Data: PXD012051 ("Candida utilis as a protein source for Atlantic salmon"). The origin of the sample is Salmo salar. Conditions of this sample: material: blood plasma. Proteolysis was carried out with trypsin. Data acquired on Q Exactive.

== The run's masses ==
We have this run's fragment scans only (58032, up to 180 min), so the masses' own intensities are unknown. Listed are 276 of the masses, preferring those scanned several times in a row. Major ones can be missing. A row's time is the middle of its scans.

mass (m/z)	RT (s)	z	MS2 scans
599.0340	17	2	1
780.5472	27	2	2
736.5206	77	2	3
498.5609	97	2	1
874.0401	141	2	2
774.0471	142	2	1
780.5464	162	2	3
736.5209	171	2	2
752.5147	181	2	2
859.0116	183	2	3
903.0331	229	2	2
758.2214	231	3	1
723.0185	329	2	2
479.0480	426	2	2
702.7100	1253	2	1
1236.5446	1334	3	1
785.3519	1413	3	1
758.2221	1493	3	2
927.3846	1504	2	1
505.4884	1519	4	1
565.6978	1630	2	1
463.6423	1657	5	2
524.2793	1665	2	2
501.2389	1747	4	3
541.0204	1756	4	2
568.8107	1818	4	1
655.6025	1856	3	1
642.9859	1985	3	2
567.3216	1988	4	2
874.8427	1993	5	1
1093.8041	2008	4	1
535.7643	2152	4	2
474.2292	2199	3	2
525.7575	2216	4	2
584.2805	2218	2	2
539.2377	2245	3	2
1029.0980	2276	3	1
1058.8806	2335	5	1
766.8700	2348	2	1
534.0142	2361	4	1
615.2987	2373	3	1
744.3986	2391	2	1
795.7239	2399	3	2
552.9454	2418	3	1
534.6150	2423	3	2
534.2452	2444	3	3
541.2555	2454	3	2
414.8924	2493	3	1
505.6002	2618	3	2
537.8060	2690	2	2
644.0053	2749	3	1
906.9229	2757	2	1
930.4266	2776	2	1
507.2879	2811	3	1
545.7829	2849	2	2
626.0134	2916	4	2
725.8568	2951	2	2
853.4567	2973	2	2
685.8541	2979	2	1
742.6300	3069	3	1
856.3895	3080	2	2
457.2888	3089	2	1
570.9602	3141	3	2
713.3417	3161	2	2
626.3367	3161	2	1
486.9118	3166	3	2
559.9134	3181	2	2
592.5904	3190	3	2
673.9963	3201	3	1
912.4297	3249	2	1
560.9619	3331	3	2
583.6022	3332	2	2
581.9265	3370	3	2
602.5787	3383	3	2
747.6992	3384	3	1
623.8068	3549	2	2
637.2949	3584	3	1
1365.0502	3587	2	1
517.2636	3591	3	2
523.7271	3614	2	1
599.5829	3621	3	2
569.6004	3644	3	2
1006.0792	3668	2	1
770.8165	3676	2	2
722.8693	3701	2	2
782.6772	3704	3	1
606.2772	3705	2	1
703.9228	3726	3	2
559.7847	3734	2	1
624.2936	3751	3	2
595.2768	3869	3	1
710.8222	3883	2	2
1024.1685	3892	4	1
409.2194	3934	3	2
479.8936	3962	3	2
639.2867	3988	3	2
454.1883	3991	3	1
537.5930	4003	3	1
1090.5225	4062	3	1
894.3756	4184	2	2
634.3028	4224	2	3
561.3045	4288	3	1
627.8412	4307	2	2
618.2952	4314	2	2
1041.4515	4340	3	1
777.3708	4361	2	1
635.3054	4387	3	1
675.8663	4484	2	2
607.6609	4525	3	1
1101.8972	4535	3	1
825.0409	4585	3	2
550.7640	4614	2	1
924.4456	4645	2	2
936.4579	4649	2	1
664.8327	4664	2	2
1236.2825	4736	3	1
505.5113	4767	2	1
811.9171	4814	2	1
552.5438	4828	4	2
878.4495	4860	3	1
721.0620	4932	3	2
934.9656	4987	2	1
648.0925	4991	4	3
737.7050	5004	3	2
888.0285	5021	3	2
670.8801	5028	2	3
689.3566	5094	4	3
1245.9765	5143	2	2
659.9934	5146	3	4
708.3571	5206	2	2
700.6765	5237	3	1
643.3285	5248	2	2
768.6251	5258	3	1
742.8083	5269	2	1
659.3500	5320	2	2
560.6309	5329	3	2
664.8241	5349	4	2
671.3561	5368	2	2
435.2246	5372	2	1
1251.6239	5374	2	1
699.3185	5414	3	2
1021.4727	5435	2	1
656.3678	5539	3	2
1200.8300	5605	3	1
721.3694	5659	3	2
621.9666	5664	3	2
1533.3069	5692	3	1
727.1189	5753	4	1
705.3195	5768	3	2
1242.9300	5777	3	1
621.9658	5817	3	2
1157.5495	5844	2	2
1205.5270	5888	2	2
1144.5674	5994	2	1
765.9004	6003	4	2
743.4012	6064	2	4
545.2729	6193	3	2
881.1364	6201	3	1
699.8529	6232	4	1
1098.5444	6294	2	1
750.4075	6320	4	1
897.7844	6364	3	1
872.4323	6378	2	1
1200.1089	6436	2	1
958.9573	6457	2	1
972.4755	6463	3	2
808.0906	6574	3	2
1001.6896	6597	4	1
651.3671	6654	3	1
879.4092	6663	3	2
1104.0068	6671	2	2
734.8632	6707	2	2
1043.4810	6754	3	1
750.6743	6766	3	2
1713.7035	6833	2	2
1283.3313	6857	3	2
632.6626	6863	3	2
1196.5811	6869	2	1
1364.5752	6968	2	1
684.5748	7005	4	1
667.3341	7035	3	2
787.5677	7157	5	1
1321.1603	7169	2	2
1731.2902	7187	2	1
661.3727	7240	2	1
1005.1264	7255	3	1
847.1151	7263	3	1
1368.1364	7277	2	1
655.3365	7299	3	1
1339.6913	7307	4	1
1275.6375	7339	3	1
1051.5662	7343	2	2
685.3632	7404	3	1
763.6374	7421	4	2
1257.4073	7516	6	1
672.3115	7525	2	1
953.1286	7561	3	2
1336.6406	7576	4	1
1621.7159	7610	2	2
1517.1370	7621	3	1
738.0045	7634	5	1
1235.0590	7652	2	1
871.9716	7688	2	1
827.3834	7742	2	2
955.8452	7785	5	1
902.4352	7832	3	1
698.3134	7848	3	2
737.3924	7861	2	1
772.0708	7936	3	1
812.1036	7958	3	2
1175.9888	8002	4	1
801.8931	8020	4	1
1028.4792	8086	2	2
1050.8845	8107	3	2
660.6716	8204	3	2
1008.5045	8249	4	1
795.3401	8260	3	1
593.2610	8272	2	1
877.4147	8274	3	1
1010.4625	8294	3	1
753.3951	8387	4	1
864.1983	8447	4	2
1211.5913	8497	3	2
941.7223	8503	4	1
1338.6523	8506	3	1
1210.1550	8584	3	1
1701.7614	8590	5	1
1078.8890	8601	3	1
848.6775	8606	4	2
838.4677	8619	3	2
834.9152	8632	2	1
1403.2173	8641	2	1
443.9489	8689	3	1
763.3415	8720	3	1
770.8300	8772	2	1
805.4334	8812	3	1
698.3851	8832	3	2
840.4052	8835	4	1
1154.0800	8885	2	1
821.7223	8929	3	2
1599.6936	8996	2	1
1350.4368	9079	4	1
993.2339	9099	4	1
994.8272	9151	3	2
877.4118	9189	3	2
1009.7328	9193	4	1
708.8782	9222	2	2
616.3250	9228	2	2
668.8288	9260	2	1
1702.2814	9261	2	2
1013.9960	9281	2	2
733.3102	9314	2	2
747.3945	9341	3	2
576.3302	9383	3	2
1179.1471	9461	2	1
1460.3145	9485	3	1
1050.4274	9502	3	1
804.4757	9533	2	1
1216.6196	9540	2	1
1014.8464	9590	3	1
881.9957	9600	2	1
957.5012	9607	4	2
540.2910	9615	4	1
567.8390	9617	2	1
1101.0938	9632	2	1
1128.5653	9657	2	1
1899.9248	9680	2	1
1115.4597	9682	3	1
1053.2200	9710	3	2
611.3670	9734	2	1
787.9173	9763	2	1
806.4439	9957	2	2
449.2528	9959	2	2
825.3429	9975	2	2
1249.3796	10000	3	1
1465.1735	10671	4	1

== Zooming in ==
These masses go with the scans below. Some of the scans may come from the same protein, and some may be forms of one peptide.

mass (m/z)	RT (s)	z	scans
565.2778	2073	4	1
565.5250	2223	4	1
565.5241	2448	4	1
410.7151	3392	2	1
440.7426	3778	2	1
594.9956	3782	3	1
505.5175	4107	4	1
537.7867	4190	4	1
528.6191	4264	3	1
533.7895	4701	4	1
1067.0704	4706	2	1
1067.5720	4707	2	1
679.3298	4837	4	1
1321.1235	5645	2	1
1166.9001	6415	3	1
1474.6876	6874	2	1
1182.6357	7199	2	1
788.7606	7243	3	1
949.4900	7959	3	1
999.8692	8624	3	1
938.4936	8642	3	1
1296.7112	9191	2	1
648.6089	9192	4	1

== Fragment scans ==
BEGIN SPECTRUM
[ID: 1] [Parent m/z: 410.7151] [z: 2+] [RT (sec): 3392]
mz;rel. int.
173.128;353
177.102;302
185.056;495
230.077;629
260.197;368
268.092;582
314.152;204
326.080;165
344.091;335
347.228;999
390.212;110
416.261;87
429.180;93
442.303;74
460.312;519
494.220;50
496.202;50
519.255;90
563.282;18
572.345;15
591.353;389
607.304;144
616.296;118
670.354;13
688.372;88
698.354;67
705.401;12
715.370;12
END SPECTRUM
Peak assignments: {"260.197": "y2", "347.228": "y3", "460.312": "y4", "591.353": "y5", "705.401": "y6", "230.077": "b2", "442.303": "y4-H2O", "688.372": "y6-NH3", "344.091": "b3-NH3"}
Best hit: DNMLSLK (confident)
Source protein: Apolipoprotein B-100 isoform X1 (apobb.1, A0A1S3M8X5)

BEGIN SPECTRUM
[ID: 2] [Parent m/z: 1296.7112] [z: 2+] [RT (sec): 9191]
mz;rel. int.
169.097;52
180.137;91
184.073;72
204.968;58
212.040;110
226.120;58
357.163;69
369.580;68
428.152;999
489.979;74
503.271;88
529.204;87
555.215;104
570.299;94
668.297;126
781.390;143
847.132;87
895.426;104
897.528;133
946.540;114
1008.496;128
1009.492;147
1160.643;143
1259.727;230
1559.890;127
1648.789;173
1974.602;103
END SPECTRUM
Peak assignments: {"897.528": "y8", "555.215": "b5", "668.297": "b6", "781.390": "b7", "895.426": "b8", "1008.496": "b9", "1009.492": "b9 iso1"}
Best hit: NTDSHLINLPFLESLPAILENIK picked at isotope +1 (fairly confident)
Source protein: Apolipoprotein B-100 isoform X1 (apobb.1, A0A1S3M8X5)

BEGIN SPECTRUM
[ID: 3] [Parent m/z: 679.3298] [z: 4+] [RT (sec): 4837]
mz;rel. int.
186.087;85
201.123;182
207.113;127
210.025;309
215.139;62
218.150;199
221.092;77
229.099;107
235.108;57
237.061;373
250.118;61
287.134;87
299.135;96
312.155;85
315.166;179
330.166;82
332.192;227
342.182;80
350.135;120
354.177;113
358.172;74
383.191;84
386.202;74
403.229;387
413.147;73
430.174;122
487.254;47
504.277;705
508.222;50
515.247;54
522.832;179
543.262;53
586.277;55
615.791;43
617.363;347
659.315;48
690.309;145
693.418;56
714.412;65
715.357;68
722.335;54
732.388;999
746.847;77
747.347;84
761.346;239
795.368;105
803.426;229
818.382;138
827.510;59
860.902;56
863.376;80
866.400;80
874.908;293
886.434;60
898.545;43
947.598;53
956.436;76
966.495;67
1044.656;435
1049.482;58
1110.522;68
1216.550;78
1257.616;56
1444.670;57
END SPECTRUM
Peak assignments: {"218.150": "y2", "332.192": "y3", "403.229": "y4", "504.277": "y5", "617.363": "y6", "732.388": "y7", "803.426": "y8", "966.495": "y9", "863.376": "b8", "761.346": "b13^2", "874.908": "b15^2", "956.436": "b16^2", "1049.482": "b18^2", "201.123": "y2-NH3", "315.166": "y3-NH3", "386.202": "y4-NH3", "487.254": "y5-NH3", "715.357": "y7-NH3", "1110.522": "b10-H2O", "866.400": "b15-NH3^2", "186.087": "internal AN", "207.113": "internal AY-CO", "215.139": "internal LT", "221.092": "internal YG", "235.108": "internal AY", "287.134": "internal TAN", "312.155": "internal DLT-H2O", "330.166": "internal DLT", "350.135": "internal YGE", "358.172": "internal TANA"}
Best hit: AAYGEEELKHTYEINYADLTANAK (fairly confident)
Source protein: Apolipoprotein B-100 isoform X1 (apobb.1, A0A1S3M8X5)

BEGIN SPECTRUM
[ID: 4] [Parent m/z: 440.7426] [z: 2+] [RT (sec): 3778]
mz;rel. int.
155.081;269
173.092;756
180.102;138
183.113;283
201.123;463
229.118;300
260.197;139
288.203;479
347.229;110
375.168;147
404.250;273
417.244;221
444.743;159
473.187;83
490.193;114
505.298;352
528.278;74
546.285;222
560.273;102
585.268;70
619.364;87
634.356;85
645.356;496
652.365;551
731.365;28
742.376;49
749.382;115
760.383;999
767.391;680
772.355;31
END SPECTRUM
Peak assignments: {"260.197": "y2", "347.229": "y3", "404.250": "y4", "505.298": "y5", "652.365": "y6", "767.391": "y7", "229.118": "b2", "634.356": "y6-H2O", "749.382": "y7-H2O", "201.123": "a2"}
Best hit: IDFTGSLK (confident)
Source protein: Apolipoprotein B-100 isoform X1 (apobb.1, A0A1S3M8X5)
Looks chimeric with: AEVMKDVEELR (3+, m/z 440.23): y2 288.203, y3 417.244, y4 546.285, y5 645.356, y6 760.383

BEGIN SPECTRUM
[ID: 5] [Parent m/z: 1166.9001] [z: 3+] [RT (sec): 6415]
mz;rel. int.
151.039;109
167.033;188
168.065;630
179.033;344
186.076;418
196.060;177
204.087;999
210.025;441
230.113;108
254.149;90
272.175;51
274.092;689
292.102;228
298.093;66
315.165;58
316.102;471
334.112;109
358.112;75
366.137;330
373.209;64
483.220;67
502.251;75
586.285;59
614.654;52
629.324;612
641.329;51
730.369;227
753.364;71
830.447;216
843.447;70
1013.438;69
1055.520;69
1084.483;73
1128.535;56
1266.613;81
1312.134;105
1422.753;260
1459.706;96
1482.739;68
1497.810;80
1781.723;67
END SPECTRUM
Peak assignments: {"315.165": "y5^2", "730.369": "y6", "843.447": "y7", "373.209": "b4", "629.324": "b6", "1312.134": "y23-NH3^2", "254.149": "b3-H2O"}
Best hit: ASITQQLDN[+0.9840]GFSLETTLDNKM[+15.9949]DTLLTPQEQK picked at isotope +2 (doubtful) / ASITQ[+0.9840]QLDNGFSLETTLDNKM[+15.9949]DTLLTPQEQK picked at isotope +2 (doubtful) / ASITQQLDNGFSLETTLDN[+0.9840]KM[+15.9949]DTLLTPQEQK picked at isotope +2 (doubtful)
Source protein: Apolipoprotein B-100 isoform X1 (apobb.1, A0A1S3M8X5), if the peptide is right

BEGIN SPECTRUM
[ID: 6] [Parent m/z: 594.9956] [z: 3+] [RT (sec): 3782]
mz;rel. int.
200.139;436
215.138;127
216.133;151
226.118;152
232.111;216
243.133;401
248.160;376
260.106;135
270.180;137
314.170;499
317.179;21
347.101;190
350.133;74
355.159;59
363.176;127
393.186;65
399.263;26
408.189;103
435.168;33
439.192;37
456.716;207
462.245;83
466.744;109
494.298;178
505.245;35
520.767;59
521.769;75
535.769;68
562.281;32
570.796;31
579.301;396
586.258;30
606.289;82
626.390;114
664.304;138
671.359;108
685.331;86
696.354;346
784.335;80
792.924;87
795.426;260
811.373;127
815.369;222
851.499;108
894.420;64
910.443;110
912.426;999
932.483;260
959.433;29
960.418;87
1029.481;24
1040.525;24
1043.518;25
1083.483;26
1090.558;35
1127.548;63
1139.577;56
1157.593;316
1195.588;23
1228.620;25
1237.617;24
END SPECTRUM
Peak assignments: {"248.160": "y2", "494.298": "y4", "696.354": "y6", "795.426": "y7", "932.483": "y8", "466.744": "y8^2", "1157.593": "y10", "579.301": "y10^2", "671.359": "y12^2", "200.139": "b2", "626.390": "b6", "851.499": "b8", "1043.518": "y9-NH3", "521.769": "y9-H2O^2", "1139.577": "y10-H2O", "314.170": "internal LEA", "350.133": "internal SDF", "363.176": "internal PQH", "439.192": "internal HVSD", "462.245": "internal PQHV", "664.304": "internal PQHVSD"}
Best hit: AKLEALPQHVSDFVTK (confident)
Source protein: Apolipoprotein B-100 isoform X1 (apobb.1, A0A1S3M8X5)

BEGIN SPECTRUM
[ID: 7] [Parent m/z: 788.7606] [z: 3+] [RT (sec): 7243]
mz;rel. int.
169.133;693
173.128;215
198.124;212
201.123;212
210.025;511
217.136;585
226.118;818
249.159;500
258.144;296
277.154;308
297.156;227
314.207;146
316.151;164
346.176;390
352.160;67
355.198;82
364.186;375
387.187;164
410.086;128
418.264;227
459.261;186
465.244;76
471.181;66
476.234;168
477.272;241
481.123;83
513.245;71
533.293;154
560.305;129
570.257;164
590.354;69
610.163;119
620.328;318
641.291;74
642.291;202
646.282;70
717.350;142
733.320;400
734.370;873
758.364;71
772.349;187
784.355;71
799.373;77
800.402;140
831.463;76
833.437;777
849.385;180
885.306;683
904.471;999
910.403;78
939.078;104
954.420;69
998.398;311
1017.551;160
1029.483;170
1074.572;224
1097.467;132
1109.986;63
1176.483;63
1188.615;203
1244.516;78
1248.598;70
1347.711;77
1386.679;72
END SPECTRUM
Peak assignments: {"418.264": "y4", "533.293": "y5", "620.328": "y6", "734.370": "y7", "833.437": "y8", "904.471": "y9", "1017.551": "y10", "1074.572": "y11", "1188.615": "y12", "277.154": "b2", "364.186": "b3", "477.272": "b4", "590.354": "b5", "1347.711": "b13", "201.123": "y4-NH3^2", "258.144": "y5-H2O^2", "717.350": "y7-NH3", "346.176": "b3-H2O", "459.261": "b4-H2O", "831.463": "b8-H2O", "249.159": "a2", "314.207": "internal SLL", "316.151": "internal SLD", "387.187": "internal ASLD"}
Best hit: IYSLLTASLDVNGLAVNSDATVK (confident)
Source protein: Apolipoprotein B-100 isoform X1 (apobb.1, A0A1S3M8X5)

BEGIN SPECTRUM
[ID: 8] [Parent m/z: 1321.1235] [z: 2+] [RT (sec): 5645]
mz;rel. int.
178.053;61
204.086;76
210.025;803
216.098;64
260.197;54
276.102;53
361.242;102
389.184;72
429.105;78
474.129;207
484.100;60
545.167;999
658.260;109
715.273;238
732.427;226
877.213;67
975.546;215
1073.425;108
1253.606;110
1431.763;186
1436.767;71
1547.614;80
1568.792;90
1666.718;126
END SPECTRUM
Peak assignments: {"260.197": "y2", "361.242": "y3", "732.427": "y8", "975.546": "y11", "1431.763": "y15", "1568.792": "y16", "474.129": "b4", "545.167": "b5", "658.260": "b6", "715.273": "b7", "1073.425": "b10", "1666.718": "b15", "216.098": "internal SGA"}
Best hit: C[+57.0215]DTN[-17.0265]ALGMNIHNQVDGSVGSGAVTIK (doubtful)
Source protein: Apolipoprotein B-100 isoform X1 (apobb.1, A0A1S3M8X5), if the peptide is right

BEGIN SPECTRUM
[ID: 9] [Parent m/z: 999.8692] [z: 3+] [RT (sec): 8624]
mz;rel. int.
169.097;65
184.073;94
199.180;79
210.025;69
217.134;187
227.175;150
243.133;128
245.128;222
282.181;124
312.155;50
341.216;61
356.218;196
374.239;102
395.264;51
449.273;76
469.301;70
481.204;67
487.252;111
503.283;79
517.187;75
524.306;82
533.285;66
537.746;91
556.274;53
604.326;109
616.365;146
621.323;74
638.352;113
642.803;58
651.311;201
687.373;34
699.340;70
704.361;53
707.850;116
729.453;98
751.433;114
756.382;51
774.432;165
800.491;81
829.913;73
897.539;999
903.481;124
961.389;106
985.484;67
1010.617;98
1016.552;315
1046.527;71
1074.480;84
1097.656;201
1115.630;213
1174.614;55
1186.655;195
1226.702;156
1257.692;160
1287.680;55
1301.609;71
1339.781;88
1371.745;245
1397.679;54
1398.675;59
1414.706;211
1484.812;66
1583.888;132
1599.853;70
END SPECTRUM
Peak assignments: {"374.239": "y3", "503.283": "y4", "616.365": "y5", "729.453": "y6", "800.491": "y7", "897.539": "y8", "449.273": "y8^2", "1010.617": "y9", "1097.656": "y10", "1226.702": "y11", "1339.781": "y12", "1583.888": "y14", "961.389": "b8", "481.204": "b8^2", "1074.480": "b9", "537.746": "b9^2", "1301.609": "b11", "651.311": "b11^2", "1414.706": "b12", "707.850": "b12^2", "756.382": "b13^2", "829.913": "b14^2", "356.218": "y6-H2O^2", "1287.680": "y23-NH3^2", "642.803": "b11-NH3^2", "1397.679": "b12-NH3", "699.340": "b12-NH3^2", "985.484": "b17-H2O^2", "169.097": "internal PA", "199.180": "internal LI-CO", "217.134": "internal PF-CO", "227.175": "internal LI", "243.133": "internal LE", "245.128": "internal PF", "282.181": "internal LPA", "341.216": "internal LIN", "395.264": "internal LPAI", "487.252": "internal PFLE", "524.306": "internal PAILE", "638.352": "internal PAILEN", "687.373": "internal PFLESL", "1398.675": "b12-NH3 iso1"}
Best hit: YDKNTDSHLINLPFLESLPAILENIK (confident)
Source protein: Apolipoprotein B-100 isoform X1 (apobb.1, A0A1S3M8X5)

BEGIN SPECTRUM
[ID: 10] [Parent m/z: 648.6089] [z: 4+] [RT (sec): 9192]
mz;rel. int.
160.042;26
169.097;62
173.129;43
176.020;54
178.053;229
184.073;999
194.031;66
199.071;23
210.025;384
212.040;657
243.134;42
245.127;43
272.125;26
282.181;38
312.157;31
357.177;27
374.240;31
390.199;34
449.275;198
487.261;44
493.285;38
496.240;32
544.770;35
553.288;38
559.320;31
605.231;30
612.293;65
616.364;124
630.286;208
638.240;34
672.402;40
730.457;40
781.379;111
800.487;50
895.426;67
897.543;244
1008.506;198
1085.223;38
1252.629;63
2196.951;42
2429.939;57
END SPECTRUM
Against scan 9, this peptide measures about 406.18 Da lighter. Shared peaks include that scan's y3, y5, y7, y8 and y8^2. Shifted by that mass, divided by the ion's charge: that scan's b11 to 895.426 (b8 here), b12 to 1008.506 (b9 here), b13^2 to 553.288 (b10^2 here).
Peak assignments: {"374.240": "y3", "616.364": "y5", "800.487": "y7", "897.543": "y8", "449.275": "y8^2", "781.379": "b7", "895.426": "b8", "1008.506": "b9", "553.288": "b10^2", "1252.629": "b11", "199.071": "b2-NH3", "496.240": "b9-NH3^2", "544.770": "b10-NH3^2", "282.181": "internal LPA", "357.177": "internal LEN", "390.199": "internal FLE"}
Best hit: NTDSHLINLPFLESLPAILENIK (fairly confident)
Source protein: Apolipoprotein B-100 isoform X1 (apobb.1, A0A1S3M8X5)

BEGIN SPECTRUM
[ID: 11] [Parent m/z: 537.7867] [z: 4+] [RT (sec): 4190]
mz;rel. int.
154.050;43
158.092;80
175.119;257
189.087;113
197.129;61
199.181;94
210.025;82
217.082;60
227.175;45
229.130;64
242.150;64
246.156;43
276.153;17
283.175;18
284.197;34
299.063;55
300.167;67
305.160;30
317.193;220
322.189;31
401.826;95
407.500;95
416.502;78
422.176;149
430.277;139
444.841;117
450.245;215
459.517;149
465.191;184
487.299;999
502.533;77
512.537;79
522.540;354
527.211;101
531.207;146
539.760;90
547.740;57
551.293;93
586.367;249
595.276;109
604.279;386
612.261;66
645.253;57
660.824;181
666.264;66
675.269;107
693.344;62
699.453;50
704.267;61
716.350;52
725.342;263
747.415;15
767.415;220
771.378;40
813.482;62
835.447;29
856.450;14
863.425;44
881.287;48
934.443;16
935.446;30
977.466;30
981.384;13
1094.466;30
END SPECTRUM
Peak assignments: {"175.119": "y1", "246.156": "y2", "317.193": "y3", "430.277": "y4", "487.299": "y5", "586.367": "y6", "699.453": "y7", "227.175": "b2", "284.197": "b3", "863.425": "b8", "977.466": "b9", "539.760": "b10^2", "604.279": "b11^2", "660.824": "b12^2", "725.342": "b13^2", "158.092": "y1-NH3", "229.130": "y2-NH3", "300.167": "y3-NH3", "595.276": "b11-H2O^2", "199.181": "a2", "242.150": "internal LGA"}
Best hit: LLGAHM[+15.9949]SHNTELEIVGLAAR (confident)
Source protein: Apolipoprotein B-100 isoform X1 (apobb.1, A0A1S3M8X5)

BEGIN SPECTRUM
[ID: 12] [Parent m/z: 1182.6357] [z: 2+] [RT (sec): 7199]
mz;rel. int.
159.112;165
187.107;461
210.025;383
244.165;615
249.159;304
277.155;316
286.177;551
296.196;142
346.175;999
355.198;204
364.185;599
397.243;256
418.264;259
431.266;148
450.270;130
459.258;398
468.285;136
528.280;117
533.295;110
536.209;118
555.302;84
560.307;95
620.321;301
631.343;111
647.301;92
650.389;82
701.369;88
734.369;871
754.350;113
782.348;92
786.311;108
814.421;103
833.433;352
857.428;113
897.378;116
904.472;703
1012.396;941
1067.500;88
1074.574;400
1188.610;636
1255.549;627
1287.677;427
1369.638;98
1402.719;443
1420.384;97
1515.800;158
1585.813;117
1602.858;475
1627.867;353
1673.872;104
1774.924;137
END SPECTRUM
Same neutral mass as scan 7, in a different charge state. Shared peaks include scan 7's y4, y5, y6, y7, y8, y9, y11 and y12.
Peak assignments: {"418.264": "y4", "533.295": "y5", "620.321": "y6", "734.369": "y7", "833.433": "y8", "904.472": "y9", "1074.574": "y11", "1188.610": "y12", "1287.677": "y13", "1402.719": "y14", "1515.800": "y15", "1602.858": "y16", "1673.872": "y17", "1774.924": "y18", "277.155": "b2", "364.185": "b3", "1585.813": "y16-NH3", "346.175": "b3-H2O", "459.258": "b4-H2O", "249.159": "a2", "286.177": "internal LTA"}
Best hit: IYSLLTASLDVNGLAVNSDATVK (confident)
Source protein: Apolipoprotein B-100 isoform X1 (apobb.1, A0A1S3M8X5)

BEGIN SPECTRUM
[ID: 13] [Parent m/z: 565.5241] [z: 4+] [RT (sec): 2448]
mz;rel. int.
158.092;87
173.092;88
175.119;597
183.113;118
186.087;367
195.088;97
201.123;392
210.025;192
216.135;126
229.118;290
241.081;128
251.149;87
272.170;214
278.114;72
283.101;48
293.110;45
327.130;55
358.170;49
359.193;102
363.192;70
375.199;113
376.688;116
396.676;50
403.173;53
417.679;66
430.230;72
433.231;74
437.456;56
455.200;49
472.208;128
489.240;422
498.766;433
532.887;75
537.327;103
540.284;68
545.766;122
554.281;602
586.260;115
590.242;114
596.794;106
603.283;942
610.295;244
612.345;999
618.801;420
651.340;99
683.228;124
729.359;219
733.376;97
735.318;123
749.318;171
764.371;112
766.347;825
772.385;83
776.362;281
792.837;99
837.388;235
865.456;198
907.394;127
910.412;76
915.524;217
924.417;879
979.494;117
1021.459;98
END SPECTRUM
Peak assignments: {"175.119": "y1", "375.199": "y3", "489.240": "y4", "603.283": "y5", "766.347": "y6", "837.388": "y7", "924.417": "y8", "216.135": "b2", "430.230": "b4", "376.688": "b7^2", "865.456": "b8", "433.231": "b8^2", "979.494": "b9", "554.281": "b10^2", "618.801": "b11^2", "158.092": "y1-NH3", "358.170": "y3-NH3", "586.260": "y5-NH3", "749.318": "y6-NH3", "907.394": "y8-NH3", "545.766": "b10-NH3^2", "610.295": "b11-NH3^2", "186.087": "internal NA", "201.123": "internal EV-CO", "229.118": "internal EV", "278.114": "internal YN"}
Best hit: SKVN[+0.9840]NHALNQEVSAYNNAER (leaning) / SKVNN[+0.9840]HALNQEVSAYNNAER (doubtful)
These differ only in where the modification sits.
Source protein: Apolipoprotein B-100 isoform X1 (apobb.1, A0A1S3M8X5)

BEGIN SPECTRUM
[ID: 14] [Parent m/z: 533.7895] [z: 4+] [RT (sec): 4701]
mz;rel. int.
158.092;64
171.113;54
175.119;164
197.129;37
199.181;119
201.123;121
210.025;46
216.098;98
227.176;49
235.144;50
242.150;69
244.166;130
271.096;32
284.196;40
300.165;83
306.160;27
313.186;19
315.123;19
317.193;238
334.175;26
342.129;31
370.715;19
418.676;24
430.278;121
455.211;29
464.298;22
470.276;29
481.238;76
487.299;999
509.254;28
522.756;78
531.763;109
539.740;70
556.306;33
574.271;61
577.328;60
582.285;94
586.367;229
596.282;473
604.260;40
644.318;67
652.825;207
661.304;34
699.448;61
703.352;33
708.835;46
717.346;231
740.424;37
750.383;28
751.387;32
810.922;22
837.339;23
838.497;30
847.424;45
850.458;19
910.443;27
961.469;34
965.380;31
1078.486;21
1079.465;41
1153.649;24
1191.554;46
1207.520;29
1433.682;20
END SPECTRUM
Compared with scan 11, this peptide measures about 15.99 Da lighter. Shared peaks include scan 11's b2, b3, y1, y3, y4, y5, y6 and y7. Shifted by that mass, divided by the ion's charge: that scan's b8 to 847.424, b9 to 961.469, b10^2 to 531.763, b11^2 to 596.282, b12^2 to 652.825.
Peak assignments: {"175.119": "y1", "317.193": "y3", "430.278": "y4", "487.299": "y5", "586.367": "y6", "699.448": "y7", "227.176": "b2", "284.196": "b3", "847.424": "b8", "961.469": "b9", "481.238": "b9^2", "531.763": "b10^2", "1191.554": "b11", "596.282": "b11^2", "652.825": "b12^2", "1433.682": "b13", "717.346": "b13^2", "158.092": "y1-NH3", "300.165": "y3-NH3", "470.276": "y5-NH3", "1153.649": "y11-H2O", "577.328": "y11-H2O^2", "522.756": "b10-H2O^2", "708.835": "b13-NH3^2", "199.181": "a2", "171.113": "internal LG", "216.098": "internal NT", "242.150": "internal LGA", "313.186": "internal GLAA"}
Best hit: LLGAHMSHNTELEIVGLAAR (confident)
Source protein: Apolipoprotein B-100 isoform X1 (apobb.1, A0A1S3M8X5)

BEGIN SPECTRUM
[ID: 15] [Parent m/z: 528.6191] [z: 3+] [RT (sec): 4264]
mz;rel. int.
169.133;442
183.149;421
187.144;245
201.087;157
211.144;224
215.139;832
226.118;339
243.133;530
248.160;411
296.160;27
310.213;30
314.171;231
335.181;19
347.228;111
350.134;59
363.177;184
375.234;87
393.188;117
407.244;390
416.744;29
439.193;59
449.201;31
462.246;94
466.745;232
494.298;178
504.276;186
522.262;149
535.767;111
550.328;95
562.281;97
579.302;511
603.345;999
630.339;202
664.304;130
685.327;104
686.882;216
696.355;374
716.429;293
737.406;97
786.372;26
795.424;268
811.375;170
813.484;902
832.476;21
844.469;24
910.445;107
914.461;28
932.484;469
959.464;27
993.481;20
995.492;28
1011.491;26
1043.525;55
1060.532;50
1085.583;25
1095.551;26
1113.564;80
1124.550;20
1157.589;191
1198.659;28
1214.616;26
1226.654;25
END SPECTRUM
Relative to scan 6, this peptide measures about 199.13 Da lighter. Recurring here: scan 6's y2, y4, y6, y7, y8, y8^2, y10 and y10^2.
Peak assignments: {"248.160": "y2", "347.228": "y3", "494.298": "y4", "696.355": "y6", "795.424": "y7", "932.484": "y8", "466.745": "y8^2", "1060.532": "y9", "1157.589": "y10", "579.302": "y10^2", "243.133": "b2", "314.171": "b3", "522.262": "y9-NH3^2", "296.160": "b3-H2O", "215.139": "a2", "350.134": "internal SDF", "363.177": "internal PQH", "439.193": "internal HVSD", "449.201": "internal VSDF", "462.246": "internal PQHV", "664.304": "internal PQHVSD"}
Best hit: LEALPQHVSDFVTK (confident)
Source protein: Apolipoprotein B-100 isoform X1 (apobb.1, A0A1S3M8X5)

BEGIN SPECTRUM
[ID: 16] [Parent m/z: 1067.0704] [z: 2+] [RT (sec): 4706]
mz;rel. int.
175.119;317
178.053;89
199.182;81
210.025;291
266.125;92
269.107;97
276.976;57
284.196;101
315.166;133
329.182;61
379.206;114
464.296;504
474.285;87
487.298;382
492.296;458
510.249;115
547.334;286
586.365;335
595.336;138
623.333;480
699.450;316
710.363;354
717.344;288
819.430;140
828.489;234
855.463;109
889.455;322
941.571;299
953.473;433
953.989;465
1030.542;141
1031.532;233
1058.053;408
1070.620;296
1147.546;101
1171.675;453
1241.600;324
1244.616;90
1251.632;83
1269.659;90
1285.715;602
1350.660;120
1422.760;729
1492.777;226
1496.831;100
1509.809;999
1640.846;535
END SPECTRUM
Peak assignments: {"175.119": "y1", "487.298": "y5", "586.365": "y6", "699.450": "y7", "828.489": "y8", "941.571": "y9", "1070.620": "y10", "1171.675": "y11", "1285.715": "y12", "1422.760": "y13", "1509.809": "y14", "1640.846": "y15", "889.455": "y16^2", "953.473": "y18^2", "284.196": "b3", "492.296": "b5", "623.333": "b6", "710.363": "b7", "717.344": "b13^2", "1492.777": "y14-NH3", "474.285": "b5-H2O", "199.182": "a2", "464.296": "a5", "595.336": "a6", "1058.053": "p-NH3^2", "266.125": "internal GAH", "269.107": "internal HM", "379.206": "internal LGAH"}
Best hit: LLGAHMSHNTELEIVGLAAR picked at isotope +1 (confident)
Source protein: Apolipoprotein B-100 isoform X1 (apobb.1, A0A1S3M8X5)

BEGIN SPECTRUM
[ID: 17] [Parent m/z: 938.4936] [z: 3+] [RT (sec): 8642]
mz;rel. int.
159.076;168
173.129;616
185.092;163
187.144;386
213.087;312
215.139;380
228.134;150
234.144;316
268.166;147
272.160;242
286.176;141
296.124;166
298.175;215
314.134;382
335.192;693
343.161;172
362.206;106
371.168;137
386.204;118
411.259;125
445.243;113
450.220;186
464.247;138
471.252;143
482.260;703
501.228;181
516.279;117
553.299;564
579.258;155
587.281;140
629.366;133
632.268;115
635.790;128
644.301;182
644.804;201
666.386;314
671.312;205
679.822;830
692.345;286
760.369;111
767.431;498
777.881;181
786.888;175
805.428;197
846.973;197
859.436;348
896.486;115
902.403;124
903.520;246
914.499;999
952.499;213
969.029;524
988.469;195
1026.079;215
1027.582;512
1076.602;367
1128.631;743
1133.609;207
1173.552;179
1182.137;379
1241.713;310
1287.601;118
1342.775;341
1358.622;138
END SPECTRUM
Peak assignments: {"234.144": "y2", "335.192": "y3", "482.260": "y4", "553.299": "y5", "666.386": "y6", "767.431": "y7", "914.499": "y8", "1027.582": "y9", "1128.631": "y10", "1241.713": "y11", "1342.775": "y12", "159.076": "b2", "272.160": "b3", "386.204": "b4", "501.228": "b5", "632.268": "b6", "760.369": "b7", "859.436": "b8", "988.469": "b9", "1173.552": "b11", "587.281": "b11^2", "1287.601": "b12", "644.301": "b12^2", "1358.622": "b13", "679.822": "b13^2", "786.888": "b15^2", "464.247": "y4-H2O", "896.486": "y8-H2O", "969.029": "y18-H2O^2", "635.790": "b12-NH3^2", "671.312": "b13-NH3^2", "777.881": "b15-H2O^2", "187.144": "internal LT-CO", "215.139": "internal LT", "228.134": "internal LN", "268.166": "internal ALT-H2O", "286.176": "internal ALT", "343.161": "internal LND", "362.206": "internal TLF", "371.168": "internal NANA", "471.252": "internal KVEN", "644.804": "b12^2 iso1"}
Best hit: SALNDMKVENANALTITLFTLAFTSK (confident)
Source protein: Apolipoprotein B-100 isoform X1 (apobb.1, A0A1S3M8X5)

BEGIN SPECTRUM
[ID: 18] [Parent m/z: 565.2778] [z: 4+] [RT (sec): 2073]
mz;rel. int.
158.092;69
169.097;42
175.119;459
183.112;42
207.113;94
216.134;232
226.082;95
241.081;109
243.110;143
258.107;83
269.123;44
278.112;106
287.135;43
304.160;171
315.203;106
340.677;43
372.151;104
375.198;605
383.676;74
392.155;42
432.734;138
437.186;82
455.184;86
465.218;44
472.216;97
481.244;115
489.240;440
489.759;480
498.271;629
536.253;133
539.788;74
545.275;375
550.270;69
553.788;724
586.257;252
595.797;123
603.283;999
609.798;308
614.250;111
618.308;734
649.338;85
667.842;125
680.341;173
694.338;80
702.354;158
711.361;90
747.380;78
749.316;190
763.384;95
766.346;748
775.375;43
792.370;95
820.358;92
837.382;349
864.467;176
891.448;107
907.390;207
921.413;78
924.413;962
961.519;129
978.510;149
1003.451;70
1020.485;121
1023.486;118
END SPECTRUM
Peak assignments: {"175.119": "y1", "304.160": "y2", "375.198": "y3", "489.240": "y4", "603.283": "y5", "766.346": "y6", "383.676": "y6^2", "837.382": "y7", "924.413": "y8", "1023.486": "y9", "216.134": "b2", "315.203": "b3", "680.341": "b6", "340.677": "b6^2", "864.467": "b8", "432.734": "b8^2", "978.510": "b9", "489.759": "b9^2", "553.788": "b10^2", "618.308": "b11^2", "667.842": "b12^2", "711.361": "b13^2", "158.092": "y1-NH3", "287.135": "y2-NH3", "472.216": "y4-NH3", "586.257": "y5-NH3", "749.316": "y6-NH3", "820.358": "y7-NH3", "907.390": "y8-NH3", "481.244": "b9-NH3^2", "545.275": "b10-NH3^2", "609.798": "b11-NH3^2", "702.354": "b13-H2O^2", "243.110": "internal NQ", "258.107": "internal QE", "278.112": "internal YN", "372.151": "internal NQE", "392.155": "internal YNN", "437.186": "internal NNHA", "465.218": "internal VNNH"}
Best hit: SKVNNHALNQEVSAYNNAER (confident)
Source protein: Apolipoprotein B-100 isoform X1 (apobb.1, A0A1S3M8X5)

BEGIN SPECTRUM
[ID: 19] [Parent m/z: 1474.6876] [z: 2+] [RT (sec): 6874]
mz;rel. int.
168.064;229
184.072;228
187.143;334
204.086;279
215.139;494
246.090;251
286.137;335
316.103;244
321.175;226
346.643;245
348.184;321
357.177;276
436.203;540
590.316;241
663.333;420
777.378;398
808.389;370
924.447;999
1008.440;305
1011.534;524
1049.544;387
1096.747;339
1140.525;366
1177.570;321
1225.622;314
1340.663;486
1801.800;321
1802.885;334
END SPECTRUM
Peak assignments: {"321.175": "y3", "436.203": "y4", "663.333": "y7", "777.378": "y8", "924.447": "y9", "1801.800": "y17", "286.137": "b3", "357.177": "b4"}
Best hit: DGLATSGTTTLQGPFTMENTFNGGIDSSK picked at isotope +1 (fairly confident)
Source protein: Apolipoprotein B-100 isoform X1 (apobb.1, A0A1S3M8X5)

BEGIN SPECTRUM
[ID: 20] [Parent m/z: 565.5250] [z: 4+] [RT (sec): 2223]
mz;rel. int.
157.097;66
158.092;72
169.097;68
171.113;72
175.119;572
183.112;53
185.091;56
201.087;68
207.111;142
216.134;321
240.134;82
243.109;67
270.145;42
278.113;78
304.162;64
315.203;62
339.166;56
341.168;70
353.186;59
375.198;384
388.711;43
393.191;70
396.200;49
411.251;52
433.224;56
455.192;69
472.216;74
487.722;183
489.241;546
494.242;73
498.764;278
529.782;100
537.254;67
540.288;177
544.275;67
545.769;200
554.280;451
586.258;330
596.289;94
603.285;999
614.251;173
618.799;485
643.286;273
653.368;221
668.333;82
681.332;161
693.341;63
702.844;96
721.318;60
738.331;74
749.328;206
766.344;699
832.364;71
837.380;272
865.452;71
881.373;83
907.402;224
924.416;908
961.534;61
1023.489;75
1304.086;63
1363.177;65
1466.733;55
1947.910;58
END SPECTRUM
Peak assignments: {"175.119": "y1", "304.162": "y2", "375.198": "y3", "489.241": "y4", "603.285": "y5", "766.344": "y6", "837.380": "y7", "924.416": "y8", "1023.489": "y9", "216.134": "b2", "315.203": "b3", "544.275": "b5", "681.332": "b6", "341.168": "b6^2", "865.452": "b8", "433.224": "b8^2", "554.280": "b10^2", "618.799": "b11^2", "668.333": "b12^2", "158.092": "y1-NH3", "472.216": "y4-NH3", "586.258": "y5-NH3", "749.328": "y6-NH3", "545.769": "b10-NH3^2", "702.844": "b13-H2O^2", "201.087": "internal AE", "243.109": "internal NQ", "278.113": "internal YN"}
Best hit: SKVN[+0.9840]NHALNQEVSAYNNAER (tentative) / SKVNN[+0.9840]HALNQEVSAYNNAER (tentative)
These differ only in where the modification sits.
Source protein: Apolipoprotein B-100 isoform X1 (apobb.1, A0A1S3M8X5)

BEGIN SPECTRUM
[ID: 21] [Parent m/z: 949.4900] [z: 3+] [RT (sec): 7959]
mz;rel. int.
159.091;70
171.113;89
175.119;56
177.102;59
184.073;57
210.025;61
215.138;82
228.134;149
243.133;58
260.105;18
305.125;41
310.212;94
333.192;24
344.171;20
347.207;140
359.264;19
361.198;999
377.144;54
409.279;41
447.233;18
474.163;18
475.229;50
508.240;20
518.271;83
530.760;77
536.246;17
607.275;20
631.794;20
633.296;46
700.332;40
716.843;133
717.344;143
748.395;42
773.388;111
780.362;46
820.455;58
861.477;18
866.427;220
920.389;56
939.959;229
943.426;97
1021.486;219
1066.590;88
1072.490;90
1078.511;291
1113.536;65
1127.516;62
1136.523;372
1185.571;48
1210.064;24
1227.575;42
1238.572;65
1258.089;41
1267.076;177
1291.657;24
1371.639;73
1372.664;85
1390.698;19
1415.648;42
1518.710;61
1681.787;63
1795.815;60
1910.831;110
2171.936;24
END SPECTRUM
Peak assignments: {"175.119": "y1", "475.229": "y4", "717.344": "y6", "820.455": "y15^2", "1078.511": "b10", "700.332": "y6-NH3", "530.760": "b10-H2O^2", "716.843": "b13-NH3^2"}
Best hit: LLGAHM[+15.9949]SHNTELEIVGLAARIQ[+0.9840]NDAR (doubtful) / LLGAHM[+15.9949]SHNTELEIVGLAARIQN[+0.9840]DAR (doubtful)
These differ only in where the modification sits.
Source protein: Apolipoprotein B-100 isoform X1 (apobb.1, A0A1S3M8X5), if the peptide is right

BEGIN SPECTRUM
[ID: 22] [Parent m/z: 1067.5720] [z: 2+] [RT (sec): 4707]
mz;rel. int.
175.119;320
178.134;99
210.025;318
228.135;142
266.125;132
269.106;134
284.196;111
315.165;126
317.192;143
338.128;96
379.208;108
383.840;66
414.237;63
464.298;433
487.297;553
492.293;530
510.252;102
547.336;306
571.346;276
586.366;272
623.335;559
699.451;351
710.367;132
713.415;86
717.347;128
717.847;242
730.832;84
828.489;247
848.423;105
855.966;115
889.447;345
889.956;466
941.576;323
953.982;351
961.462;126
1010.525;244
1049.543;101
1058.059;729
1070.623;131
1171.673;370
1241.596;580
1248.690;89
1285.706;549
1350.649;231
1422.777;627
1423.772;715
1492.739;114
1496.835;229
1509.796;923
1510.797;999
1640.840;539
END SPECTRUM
Peak assignments: {"175.119": "y1", "317.192": "y3", "487.297": "y5", "586.366": "y6", "699.451": "y7", "828.489": "y8", "941.576": "y9", "1070.623": "y10", "1171.673": "y11", "1285.706": "y12", "1422.777": "y13", "1509.796": "y14", "1640.840": "y15", "889.447": "y16^2", "284.196": "b3", "492.293": "b5", "623.335": "b6", "710.367": "b7", "961.462": "b9", "717.347": "b13^2", "464.298": "a5", "1058.059": "p-NH3^2", "266.125": "internal GAH", "269.106": "internal HM", "379.208": "internal LGAH", "717.847": "b13^2 iso1", "889.956": "y16^2 iso1", "1423.772": "y13 iso1", "1510.797": "y14 iso1"}
Best hit: LLGAHMSHNTELEIVGLAAR picked at isotope +2 (confident)
Source protein: Apolipoprotein B-100 isoform X1 (apobb.1, A0A1S3M8X5)

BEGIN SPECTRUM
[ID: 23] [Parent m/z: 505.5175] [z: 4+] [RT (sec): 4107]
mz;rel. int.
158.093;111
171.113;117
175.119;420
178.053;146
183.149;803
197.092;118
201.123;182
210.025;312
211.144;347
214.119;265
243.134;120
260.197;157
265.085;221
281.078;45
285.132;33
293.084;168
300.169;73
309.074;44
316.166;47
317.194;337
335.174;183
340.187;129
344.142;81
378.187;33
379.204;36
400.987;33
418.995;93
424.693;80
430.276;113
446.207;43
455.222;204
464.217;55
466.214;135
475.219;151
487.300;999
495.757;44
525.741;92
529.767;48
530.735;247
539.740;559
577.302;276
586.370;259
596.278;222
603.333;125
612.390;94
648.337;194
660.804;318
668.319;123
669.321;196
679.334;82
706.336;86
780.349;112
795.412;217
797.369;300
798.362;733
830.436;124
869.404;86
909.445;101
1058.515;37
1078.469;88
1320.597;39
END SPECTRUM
Relative to scan 14, this peptide measures about 113.09 Da lighter. The peaks in common include that scan's y1, y3, y4, y5 and y6. Moved by the same mass, divided by the ion's charge: scan 14's b3 to 171.113 (b2 here), b9^2 to 424.693 (b8^2 here), b10^2 to 475.219 (b9^2 here), b11 to 1078.469 (b10 here), b11^2 to 539.740 (b10^2 here).
Peak assignments: {"175.119": "y1", "317.194": "y3", "430.276": "y4", "487.300": "y5", "586.370": "y6", "171.113": "b2", "379.204": "b4", "424.693": "b8^2", "475.219": "b9^2", "1078.469": "b10", "539.740": "b10^2", "596.278": "b11^2", "1320.597": "b12", "660.804": "b12^2", "158.093": "y1-NH3", "300.169": "y3-NH3", "466.214": "b9-H2O^2", "530.735": "b10-H2O^2"}
Best hit: LGAHMSHNTELEIVGLAAR (confident)
Source protein: Apolipoprotein B-100 isoform X1 (apobb.1, A0A1S3M8X5)

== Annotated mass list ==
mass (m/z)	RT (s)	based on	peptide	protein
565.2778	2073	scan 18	SKVNNHALNQEVSAYNNAER	apobb.1
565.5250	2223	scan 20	SKVN[+0.9840]NHALNQEVSAYNNAER (site uncertain)	apobb.1
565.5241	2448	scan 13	SKVN[+0.9840]NHALNQEVSAYNNAER (site uncertain)	apobb.1
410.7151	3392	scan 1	DNMLSLK	apobb.1
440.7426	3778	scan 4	IDFTGSLK	apobb.1
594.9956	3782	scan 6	AKLEALPQHVSDFVTK	apobb.1
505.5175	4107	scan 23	LGAHMSHNTELEIVGLAAR	apobb.1
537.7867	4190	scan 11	LLGAHM[+15.9949]SHNTELEIVGLAAR	apobb.1
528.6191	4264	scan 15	LEALPQHVSDFVTK	apobb.1
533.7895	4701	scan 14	LLGAHMSHNTELEIVGLAAR	apobb.1
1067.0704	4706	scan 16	LLGAHMSHNTELEIVGLAAR picked at isotope +1	apobb.1
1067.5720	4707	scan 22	LLGAHMSHNTELEIVGLAAR picked at isotope +2	apobb.1
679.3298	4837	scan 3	AAYGEEELKHTYEINYADLTANAK	apobb.1
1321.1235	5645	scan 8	C[+57.0215]DTN[-17.0265]ALGMNIHNQVDGSVGSGAVTIK (only a guess)	apobb.1, if the peptide is right
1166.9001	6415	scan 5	ASITQQLDN[+0.9840]GFSLETTLDNKM[+15.9949]DTLLTPQEQK picked at isotope +2 (only a guess)	apobb.1, if the peptide is right
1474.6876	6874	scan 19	DGLATSGTTTLQGPFTMENTFNGGIDSSK picked at isotope +1	apobb.1
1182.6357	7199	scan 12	IYSLLTASLDVNGLAVNSDATVK	apobb.1
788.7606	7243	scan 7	IYSLLTASLDVNGLAVNSDATVK	apobb.1
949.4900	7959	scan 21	LLGAHM[+15.9949]SHNTELEIVGLAARIQ[+0.9840]NDAR (only a guess)	apobb.1, if the peptide is right
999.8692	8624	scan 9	YDKNTDSHLINLPFLESLPAILENIK	apobb.1
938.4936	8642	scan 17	SALNDMKVENANALTITLFTLAFTSK	apobb.1
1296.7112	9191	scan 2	NTDSHLINLPFLESLPAILENIK picked at isotope +1	apobb.1
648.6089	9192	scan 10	NTDSHLINLPFLESLPAILENIK	apobb.1

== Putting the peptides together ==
- Scans 1, 2, 3, 4, 6, 7, 9, 10, 11, 12, 13, 14, 15, 16, 17, 18, 19, 20, 22 and 23: 13 peptides of Apolipoprotein B-100 isoform X1 (apobb.1, A0A1S3M8X5). These scans cover residues 1530-1536, 1574-1596, 1613-1641, 1650-1675, 1727-1758, 1765-1784, 1891-1910, 1942-1967 and 1988-2003 of its 3630 residues. Scans 5, 8 and 21 may belong here too.